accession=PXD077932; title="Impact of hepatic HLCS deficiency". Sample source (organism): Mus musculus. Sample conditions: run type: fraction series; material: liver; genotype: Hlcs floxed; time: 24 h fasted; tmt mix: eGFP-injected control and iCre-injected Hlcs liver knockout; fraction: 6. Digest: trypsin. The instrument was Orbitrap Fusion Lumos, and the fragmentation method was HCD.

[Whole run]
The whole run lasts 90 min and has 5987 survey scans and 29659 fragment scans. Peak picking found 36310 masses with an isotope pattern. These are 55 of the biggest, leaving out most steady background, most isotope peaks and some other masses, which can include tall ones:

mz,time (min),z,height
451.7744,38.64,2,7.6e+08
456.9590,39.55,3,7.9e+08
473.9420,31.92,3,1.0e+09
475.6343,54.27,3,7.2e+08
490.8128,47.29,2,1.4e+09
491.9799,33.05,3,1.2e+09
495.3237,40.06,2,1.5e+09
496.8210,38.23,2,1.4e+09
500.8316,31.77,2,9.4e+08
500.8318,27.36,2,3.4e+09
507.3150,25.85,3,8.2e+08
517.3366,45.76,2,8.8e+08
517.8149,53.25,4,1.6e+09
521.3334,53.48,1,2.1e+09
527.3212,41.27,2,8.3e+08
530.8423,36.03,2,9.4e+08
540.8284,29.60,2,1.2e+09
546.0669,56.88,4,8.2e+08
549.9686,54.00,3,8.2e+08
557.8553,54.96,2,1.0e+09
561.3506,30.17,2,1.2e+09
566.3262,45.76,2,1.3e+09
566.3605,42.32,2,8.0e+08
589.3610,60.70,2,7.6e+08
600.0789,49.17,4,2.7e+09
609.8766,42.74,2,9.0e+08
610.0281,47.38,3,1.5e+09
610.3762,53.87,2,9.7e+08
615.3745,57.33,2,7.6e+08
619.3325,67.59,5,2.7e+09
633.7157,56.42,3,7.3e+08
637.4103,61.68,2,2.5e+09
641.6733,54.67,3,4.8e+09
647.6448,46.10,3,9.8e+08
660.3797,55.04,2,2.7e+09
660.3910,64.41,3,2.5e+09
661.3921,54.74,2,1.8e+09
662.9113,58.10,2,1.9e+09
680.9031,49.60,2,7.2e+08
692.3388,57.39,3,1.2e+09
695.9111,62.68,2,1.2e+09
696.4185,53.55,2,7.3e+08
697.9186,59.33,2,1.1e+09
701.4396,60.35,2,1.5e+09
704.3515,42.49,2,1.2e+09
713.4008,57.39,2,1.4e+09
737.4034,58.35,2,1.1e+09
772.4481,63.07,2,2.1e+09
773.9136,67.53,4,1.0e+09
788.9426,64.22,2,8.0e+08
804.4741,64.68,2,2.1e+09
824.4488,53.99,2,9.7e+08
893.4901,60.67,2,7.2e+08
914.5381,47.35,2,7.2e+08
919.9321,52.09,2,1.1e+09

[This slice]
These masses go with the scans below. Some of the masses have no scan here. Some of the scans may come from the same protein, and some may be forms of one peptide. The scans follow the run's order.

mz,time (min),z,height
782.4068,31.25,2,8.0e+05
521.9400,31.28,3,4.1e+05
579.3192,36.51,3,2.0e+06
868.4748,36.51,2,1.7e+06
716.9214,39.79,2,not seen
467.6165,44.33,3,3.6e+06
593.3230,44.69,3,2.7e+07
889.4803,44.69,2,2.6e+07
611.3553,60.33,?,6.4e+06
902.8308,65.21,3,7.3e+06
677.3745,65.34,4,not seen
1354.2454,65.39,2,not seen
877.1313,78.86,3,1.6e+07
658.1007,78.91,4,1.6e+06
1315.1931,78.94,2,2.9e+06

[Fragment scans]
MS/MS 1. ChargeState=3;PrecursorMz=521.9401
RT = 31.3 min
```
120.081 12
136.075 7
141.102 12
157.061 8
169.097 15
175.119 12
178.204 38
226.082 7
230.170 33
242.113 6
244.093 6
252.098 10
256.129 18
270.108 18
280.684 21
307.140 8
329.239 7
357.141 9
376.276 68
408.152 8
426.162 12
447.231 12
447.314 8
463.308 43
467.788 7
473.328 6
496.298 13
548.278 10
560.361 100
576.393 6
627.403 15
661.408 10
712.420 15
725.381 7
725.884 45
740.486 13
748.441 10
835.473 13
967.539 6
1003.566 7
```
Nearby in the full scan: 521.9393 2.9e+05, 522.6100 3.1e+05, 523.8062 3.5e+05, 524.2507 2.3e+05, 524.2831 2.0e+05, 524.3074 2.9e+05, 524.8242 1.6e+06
Proposed sequence: (ac)-ASSSSVPASSTPSK(tmt) (prob. 99%)
Peak assignments: 376.276 = y1+ | 463.308 = y2+ | 560.361 = y3+ | 280.684 = y3++ | 661.408 = y4+ | 748.441 = y5+ | 835.473 = y6+ | 1003.566 = y8+ | 725.884 = y13++ | 270.108 = b3-H2O+ | 357.141 = b4-H2O+ | 141.102 = internal-PA-CO | 169.097 = internal-PA | 256.129 = internal-PAS | 230.170 = cleaved tag

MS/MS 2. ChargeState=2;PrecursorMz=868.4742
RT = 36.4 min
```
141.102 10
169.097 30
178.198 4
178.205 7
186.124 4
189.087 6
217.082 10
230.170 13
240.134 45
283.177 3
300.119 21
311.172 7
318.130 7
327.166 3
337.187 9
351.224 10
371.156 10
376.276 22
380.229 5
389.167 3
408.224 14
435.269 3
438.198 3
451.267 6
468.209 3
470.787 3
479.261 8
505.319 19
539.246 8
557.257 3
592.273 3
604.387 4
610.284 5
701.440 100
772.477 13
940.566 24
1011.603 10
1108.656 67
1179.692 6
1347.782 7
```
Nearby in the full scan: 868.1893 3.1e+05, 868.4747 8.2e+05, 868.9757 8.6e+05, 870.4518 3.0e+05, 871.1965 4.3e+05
Proposed sequence: SETAPAAPAAPAPVEK(tmt) (prob. 99%)
Peak assignments: 376.276 = y1+ | 505.319 = y2+ | 604.387 = y3+ | 701.440 = y4+ | 772.477 = y5+ | 940.566 = y7+ | 1011.603 = y8+ | 1108.656 = y9+ | 1179.692 = y10+ | 1347.782 = y12+ | 217.082 = b2+ | 318.130 = b3+ | 389.167 = b4+ | 557.257 = b6+ | 300.119 = b3-H2O+ | 371.156 = b4-H2O+ | 468.209 = b5-H2O+ | 539.246 = b6-H2O+ | 610.284 = b7-H2O+ | 189.087 = a2+ | 141.102 = internal-AP-CO | 169.097 = internal-AP | 240.134 = internal-APA | 311.172 = internal-APAA | 337.187 = internal-PAAP | 408.224 = internal-PAAPA | 479.261 = internal-PAAPAA | 230.170 = cleaved tag

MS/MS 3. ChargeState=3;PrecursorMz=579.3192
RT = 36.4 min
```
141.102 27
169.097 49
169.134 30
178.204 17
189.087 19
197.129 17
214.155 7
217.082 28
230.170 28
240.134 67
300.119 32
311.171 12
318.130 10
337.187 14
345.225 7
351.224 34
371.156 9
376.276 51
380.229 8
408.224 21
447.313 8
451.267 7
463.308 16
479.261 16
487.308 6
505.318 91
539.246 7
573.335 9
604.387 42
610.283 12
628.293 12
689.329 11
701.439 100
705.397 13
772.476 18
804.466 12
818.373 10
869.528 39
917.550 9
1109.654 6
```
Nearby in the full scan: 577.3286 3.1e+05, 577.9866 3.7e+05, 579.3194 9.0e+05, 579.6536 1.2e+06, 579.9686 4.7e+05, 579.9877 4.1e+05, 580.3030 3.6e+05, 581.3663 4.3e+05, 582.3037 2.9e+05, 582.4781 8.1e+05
The same neutral mass as scan 2, in a different charge state and at about the same time. Shared peaks include scan 2's b2+, b3+, y1+, y2+, y3+, y4+ and y5+.
Proposed sequence: SETAPAAPAAPAPVEK(tmt) (prob. 99%)
Peak assignments: 376.276 = y1+ | 505.318 = y2+ | 604.387 = y3+ | 701.439 = y4+ | 351.224 = y4++ | 772.476 = y5+ | 869.528 = y6+ | 217.082 = b2+ | 318.130 = b3+ | 628.293 = b7+ | 487.308 = y2-H2O+ | 300.119 = b3-H2O+ | 371.156 = b4-H2O+ | 539.246 = b6-H2O+ | 610.283 = b7-H2O+ | 189.087 = a2+ | 141.102 = internal-AP-CO | 169.097 = internal-AP | 169.134 = internal-PV-CO | 197.129 = internal-PV | 240.134 = internal-APA | 311.171 = internal-APAA | 337.187 = internal-PAAP | 408.224 = internal-PAAPA | 479.261 = internal-PAAPAA | 230.170 = cleaved tag

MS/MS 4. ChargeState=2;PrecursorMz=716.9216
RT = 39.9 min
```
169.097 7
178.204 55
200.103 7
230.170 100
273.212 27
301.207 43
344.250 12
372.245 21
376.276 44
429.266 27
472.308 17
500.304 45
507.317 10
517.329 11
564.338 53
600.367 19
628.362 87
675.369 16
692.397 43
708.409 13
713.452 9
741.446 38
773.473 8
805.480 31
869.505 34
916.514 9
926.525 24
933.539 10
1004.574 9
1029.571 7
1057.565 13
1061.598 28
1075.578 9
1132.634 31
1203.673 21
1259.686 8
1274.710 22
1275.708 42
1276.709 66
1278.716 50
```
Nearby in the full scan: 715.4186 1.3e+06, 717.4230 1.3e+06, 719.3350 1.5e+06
Proposed sequence: (tmt)-AAGAQIQGMK(tmt) (prob. 99%)
Peak assignments: 376.276 = y1+ | 507.317 = y2+ | 564.338 = y3+ | 692.397 = y4+ | 805.480 = y5+ | 933.539 = y6+ | 1004.574 = y7+ | 1061.598 = y8+ | 1132.634 = y9+ | 301.207 = b1+ | 372.245 = b2+ | 429.266 = b3+ | 500.304 = b4+ | 628.362 = b5+ | 741.446 = b6+ | 869.505 = b7+ | 926.525 = b8+ | 1057.565 = b9+ | 675.369 = y4-NH3+ | 916.514 = y6-NH3+ | 273.212 = a1+ | 344.250 = a2+ | 472.308 = a4+ | 600.367 = a5+ | 713.452 = a6+ | 1029.571 = a9+ | 708.409 = precursor-NH3++ | 200.103 = internal-AQ | 230.170 = cleaved tag

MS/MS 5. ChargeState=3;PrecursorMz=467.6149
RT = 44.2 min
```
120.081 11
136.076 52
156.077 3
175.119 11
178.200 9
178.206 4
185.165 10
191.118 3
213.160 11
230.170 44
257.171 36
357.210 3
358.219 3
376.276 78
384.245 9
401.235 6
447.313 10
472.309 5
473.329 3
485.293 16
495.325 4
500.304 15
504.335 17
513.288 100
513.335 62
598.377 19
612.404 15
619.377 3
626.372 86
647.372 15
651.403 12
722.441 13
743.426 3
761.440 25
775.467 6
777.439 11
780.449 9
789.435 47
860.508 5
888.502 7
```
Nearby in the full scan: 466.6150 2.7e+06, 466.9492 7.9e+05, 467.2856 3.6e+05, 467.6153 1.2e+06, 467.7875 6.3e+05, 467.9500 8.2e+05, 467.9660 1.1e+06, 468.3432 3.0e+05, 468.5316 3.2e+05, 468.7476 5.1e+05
Proposed sequence: (tmt)-PGELYVHK(tmt) (prob. 99%)
Peak assignments: 376.276 = y1+ | 513.335 = y2+ | 257.171 = y2++ | 612.404 = y3+ | 775.467 = y4+ | 384.245 = b2+ | 513.288 = b3+ | 626.372 = b4+ | 789.435 = b5+ | 888.502 = b6+ | 495.325 = y2-H2O+ | 485.293 = a3+ | 598.377 = a4+ | 761.440 = a5+ | 860.508 = a6+ | 136.076 = immonium Y | 230.170 = cleaved tag

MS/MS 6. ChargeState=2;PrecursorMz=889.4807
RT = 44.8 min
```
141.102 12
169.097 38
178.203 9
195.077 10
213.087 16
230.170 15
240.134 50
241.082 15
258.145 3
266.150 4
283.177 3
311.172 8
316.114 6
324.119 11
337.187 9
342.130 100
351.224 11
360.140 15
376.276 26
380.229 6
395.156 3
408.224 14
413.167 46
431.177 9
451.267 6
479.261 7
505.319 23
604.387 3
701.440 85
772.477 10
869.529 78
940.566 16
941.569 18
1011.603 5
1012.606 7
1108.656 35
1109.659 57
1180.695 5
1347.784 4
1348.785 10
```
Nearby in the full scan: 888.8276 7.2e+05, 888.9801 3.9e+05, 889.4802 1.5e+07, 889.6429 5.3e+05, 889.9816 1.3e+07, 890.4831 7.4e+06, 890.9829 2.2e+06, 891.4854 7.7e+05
Against scan 3, the neutral mass is about 42.01 Da heavier. The peaks in common include that scan's y1+, y2+, y3+, y4+, y5+ and y6+. Shifted by that mass: scan 3's b3+ to 360.140.
Proposed sequence: (ac)-SETAPAAPAAPAPVEK(tmt) (prob. 99%)
Peak assignments: 376.276 = y1+ | 505.319 = y2+ | 604.387 = y3+ | 701.440 = y4+ | 772.477 = y5+ | 869.529 = y6+ | 940.566 = y7+ | 1011.603 = y8+ | 1108.656 = y9+ | 1347.784 = y12+ | 360.140 = b3+ | 431.177 = b4+ | 241.082 = b2-H2O+ | 342.130 = b3-H2O+ | 413.167 = b4-H2O+ | 141.102 = internal-AP-CO | 169.097 = internal-AP | 240.134 = internal-APA | 266.150 = internal-PAP | 311.172 = internal-APAA | 337.187 = internal-PAAP | 408.224 = internal-PAAPA | 479.261 = internal-PAAPAA | 230.170 = cleaved tag | 941.569 = y7+ 13C

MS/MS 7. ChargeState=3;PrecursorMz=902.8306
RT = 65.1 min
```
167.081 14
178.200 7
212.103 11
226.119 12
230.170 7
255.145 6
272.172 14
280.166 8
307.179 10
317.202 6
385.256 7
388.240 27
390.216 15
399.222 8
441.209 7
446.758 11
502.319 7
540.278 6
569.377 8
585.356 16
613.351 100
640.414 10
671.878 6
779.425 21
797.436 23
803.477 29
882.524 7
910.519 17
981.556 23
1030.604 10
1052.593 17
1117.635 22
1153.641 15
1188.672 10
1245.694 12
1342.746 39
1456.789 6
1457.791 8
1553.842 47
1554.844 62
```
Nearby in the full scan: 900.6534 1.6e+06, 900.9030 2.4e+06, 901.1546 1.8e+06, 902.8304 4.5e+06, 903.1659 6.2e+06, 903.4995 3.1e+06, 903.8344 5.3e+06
Proposed sequence: (tmt)-SAPQPSLAATPNPGASQVYAALLPR (prob. 99%)
Peak assignments: 272.172 = y2+ | 385.256 = y3+ | 569.377 = y5+ | 640.414 = y6+ | 803.477 = y7+ | 1030.604 = y9+ | 1117.635 = y10+ | 1188.672 = y11+ | 1245.694 = y12+ | 1342.746 = y13+ | 671.878 = y13++ | 1456.789 = y14+ | 1553.842 = y15+ | 317.202 = b1+ | 388.240 = b2+ | 613.351 = b4+ | 797.436 = b6+ | 910.519 = b7+ | 981.556 = b8+ | 1052.593 = b9+ | 1153.641 = b10+ | 255.145 = y2-NH3+ | 779.425 = b6-H2O+ | 585.356 = a4+ | 882.524 = a7+ | 212.103 = internal-PN | 226.119 = internal-PQ | 441.209 = internal-PGASQ | 540.278 = internal-PGASQV | 230.170 = cleaved tag | 1457.791 = y14+ 13C | 1554.844 = y15+ 13C

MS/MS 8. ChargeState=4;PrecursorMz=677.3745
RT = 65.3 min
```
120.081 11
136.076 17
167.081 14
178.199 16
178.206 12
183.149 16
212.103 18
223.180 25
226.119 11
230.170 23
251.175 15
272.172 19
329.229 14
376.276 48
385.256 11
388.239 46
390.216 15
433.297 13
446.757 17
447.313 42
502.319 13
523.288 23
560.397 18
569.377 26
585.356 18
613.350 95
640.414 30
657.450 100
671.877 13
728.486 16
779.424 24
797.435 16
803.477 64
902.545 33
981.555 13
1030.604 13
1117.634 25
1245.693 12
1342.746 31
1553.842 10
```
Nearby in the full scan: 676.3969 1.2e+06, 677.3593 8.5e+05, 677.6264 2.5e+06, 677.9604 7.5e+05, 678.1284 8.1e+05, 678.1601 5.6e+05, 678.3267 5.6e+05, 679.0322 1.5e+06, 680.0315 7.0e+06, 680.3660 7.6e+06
The same neutral mass as scan 7, in a different charge state and at about the same time. Recurring here: that scan's y6+, y7+, y9+, y10+, y12+, y13+, y13++ and y15+.
Proposed sequence: (tmt)-SAPQPSLAATPNPGASQVYAALLPR (prob. 99%)
Peak assignments: 272.172 = y2+ | 385.256 = y3+ | 569.377 = y5+ | 640.414 = y6+ | 803.477 = y7+ | 902.545 = y8+ | 1030.604 = y9+ | 1117.634 = y10+ | 1245.693 = y12+ | 1342.746 = y13+ | 671.877 = y13++ | 1553.842 = y15+ | 388.239 = b2+ | 613.350 = b4+ | 797.435 = b6+ | 981.555 = b8+ | 779.424 = b6-H2O+ | 585.356 = a4+ | 212.103 = internal-PN | 226.119 = internal-PQ | 523.288 = internal-PQPSL | 136.076 = immonium Y | 230.170 = cleaved tag

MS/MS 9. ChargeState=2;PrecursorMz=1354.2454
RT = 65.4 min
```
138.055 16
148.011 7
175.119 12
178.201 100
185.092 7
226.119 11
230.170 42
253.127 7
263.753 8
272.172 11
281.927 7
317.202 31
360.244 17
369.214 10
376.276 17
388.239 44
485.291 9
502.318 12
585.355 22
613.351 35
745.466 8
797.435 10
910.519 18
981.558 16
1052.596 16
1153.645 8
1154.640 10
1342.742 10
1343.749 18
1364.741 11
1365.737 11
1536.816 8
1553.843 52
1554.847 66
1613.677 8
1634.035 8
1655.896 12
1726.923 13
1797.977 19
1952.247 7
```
Proposed sequence: (tmt)-SAPQPSLAATPNPGASQVYAALLPR via the M+1 peak (prob. 99%)
Peak assignments: 175.119 = y1+ | 272.172 = y2+ | 1342.742 = y13+ | 1553.843 = y15+ | 317.202 = b1+ | 388.239 = b2+ | 485.291 = b3+ | 613.351 = b4+ | 797.435 = b6+ | 910.519 = b7+ | 981.558 = b8+ | 1052.596 = b9+ | 1153.645 = b10+ | 1364.741 = b12+ | 1536.816 = y15-NH3+ | 360.244 = a2+ | 585.355 = a4+ | 185.092 = internal-PS | 226.119 = internal-PQ | 369.214 = internal-PSLA | 230.170 = cleaved tag | 1154.640 = b10+ 13C | 1343.749 = y13+ 13C | 1365.737 = b12+ 13C | 1554.847 = y15+ 13C

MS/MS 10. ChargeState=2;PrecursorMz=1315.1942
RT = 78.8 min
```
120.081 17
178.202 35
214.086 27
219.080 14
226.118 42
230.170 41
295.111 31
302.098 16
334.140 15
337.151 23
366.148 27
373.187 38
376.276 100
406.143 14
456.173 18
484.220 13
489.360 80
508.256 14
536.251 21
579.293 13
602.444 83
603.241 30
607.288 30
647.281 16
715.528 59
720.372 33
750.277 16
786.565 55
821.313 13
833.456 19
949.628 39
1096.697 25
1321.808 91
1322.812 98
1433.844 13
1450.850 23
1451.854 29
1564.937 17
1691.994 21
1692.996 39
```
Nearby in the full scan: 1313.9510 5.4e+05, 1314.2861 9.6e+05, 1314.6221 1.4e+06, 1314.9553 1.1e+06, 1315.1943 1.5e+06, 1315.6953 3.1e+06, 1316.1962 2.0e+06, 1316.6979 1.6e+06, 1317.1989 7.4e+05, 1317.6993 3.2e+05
Proposed sequence: TADGEFM(ox)AVGAIEPQFYALLLK(tmt) (prob. 90%)
Peak assignments: 376.276 = y1+ | 489.360 = y2+ | 602.444 = y3+ | 715.528 = y4+ | 786.565 = y5+ | 949.628 = y6+ | 1096.697 = y7+ | 1321.808 = y9+ | 1450.850 = y10+ | 1691.994 = y13+ | 456.173 = b5-H2O+ | 603.241 = b6-H2O+ | 750.277 = b7-H2O+ | 821.313 = b8-H2O+ | 219.080 = internal-M(ox)A | 226.118 = internal-PQ | 295.111 = internal-FM(ox) | 302.098 = internal-DGE | 334.140 = internal-GEF | 366.148 = internal-FM(ox)A | 373.187 = internal-PQF | 536.251 = internal-PQFY | 607.288 = internal-PQFYA | 720.372 = internal-PQFYAL | 120.081 = immonium F | 230.170 = cleaved tag | 1322.812 = y9+ 13C | 1451.854 = y10+ 13C | 1692.996 = y13+ 13C

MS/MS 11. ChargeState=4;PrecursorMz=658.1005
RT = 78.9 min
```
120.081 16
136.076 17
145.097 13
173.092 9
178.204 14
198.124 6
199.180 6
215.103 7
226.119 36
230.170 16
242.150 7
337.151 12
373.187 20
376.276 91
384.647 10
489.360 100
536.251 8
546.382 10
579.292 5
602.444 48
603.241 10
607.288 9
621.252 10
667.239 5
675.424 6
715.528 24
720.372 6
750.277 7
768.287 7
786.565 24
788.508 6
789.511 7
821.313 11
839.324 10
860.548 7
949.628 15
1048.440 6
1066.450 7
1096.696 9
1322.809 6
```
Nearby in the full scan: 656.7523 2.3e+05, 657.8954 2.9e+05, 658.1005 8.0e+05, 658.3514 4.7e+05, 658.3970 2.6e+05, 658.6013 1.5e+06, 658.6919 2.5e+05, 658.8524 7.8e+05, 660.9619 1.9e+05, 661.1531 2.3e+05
Same neutral mass as scan 10, at another charge and at about the same time. Recurring here: scan 10's y1+, y2+, y3+, y4+, y5+, y6+ and y7+.
Proposed sequence: TADGEFM(ox)AVGAIEPQFYALLLK(tmt) (prob. 99%)
Peak assignments: 376.276 = y1+ | 489.360 = y2+ | 602.444 = y3+ | 715.528 = y4+ | 786.565 = y5+ | 949.628 = y6+ | 1096.696 = y7+ | 173.092 = b2+ | 621.252 = b6+ | 768.287 = b7+ | 839.324 = b8+ | 1066.450 = b11+ | 603.241 = b6-H2O+ | 750.277 = b7-H2O+ | 821.313 = b8-H2O+ | 1048.440 = b11-H2O+ | 145.097 = a2+ | 198.124 = internal-PQ-CO | 226.119 = internal-PQ | 242.150 = internal-GAI | 373.187 = internal-PQF | 536.251 = internal-PQFY | 607.288 = internal-PQFYA | 720.372 = internal-PQFYAL | 120.081 = immonium F | 136.076 = immonium Y | 230.170 = cleaved tag

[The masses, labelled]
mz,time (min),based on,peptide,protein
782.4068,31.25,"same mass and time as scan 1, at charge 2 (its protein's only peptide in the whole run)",(ac)-ASSSSVPASSTPSK(tmt),Tirap (rests on one peptide)
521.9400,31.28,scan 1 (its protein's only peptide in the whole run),(ac)-ASSSSVPASSTPSK(tmt),Tirap (rests on one peptide)
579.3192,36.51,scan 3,SETAPAAPAAPAPVEK(tmt),H1-3
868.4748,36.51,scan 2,SETAPAAPAAPAPVEK(tmt),H1-3
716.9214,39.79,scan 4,(tmt)-AAGAQIQGMK(tmt),Nnt
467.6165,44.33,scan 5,(tmt)-PGELYVHK(tmt),Nnt
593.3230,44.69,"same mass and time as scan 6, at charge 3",(ac)-SETAPAAPAAPAPVEK(tmt),H1-3
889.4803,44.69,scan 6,(ac)-SETAPAAPAAPAPVEK(tmt),H1-3
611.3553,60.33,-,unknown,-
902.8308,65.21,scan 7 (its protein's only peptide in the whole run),(tmt)-SAPQPSLAATPNPGASQVYAALLPR,Xylb (rests on one peptide)
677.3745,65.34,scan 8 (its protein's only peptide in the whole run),(tmt)-SAPQPSLAATPNPGASQVYAALLPR,Xylb (rests on one peptide)
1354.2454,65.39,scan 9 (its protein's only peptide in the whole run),(tmt)-SAPQPSLAATPNPGASQVYAALLPR via the M+1 peak,Xylb (rests on one peptide)
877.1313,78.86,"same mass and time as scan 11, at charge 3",TADGEFM(ox)AVGAIEPQFYALLLK(tmt),Amacr
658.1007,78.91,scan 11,TADGEFM(ox)AVGAIEPQFYALLLK(tmt),Amacr
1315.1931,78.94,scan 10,TADGEFM(ox)AVGAIEPQFYALLLK(tmt),Amacr

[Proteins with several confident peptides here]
- Scans 4 and 5: 2 peptides of NAD(P) transhydrogenase, mitochondrial (Nnt, Q61941). These scans cover residues 108-117 and 359-366 of its 1086 residues.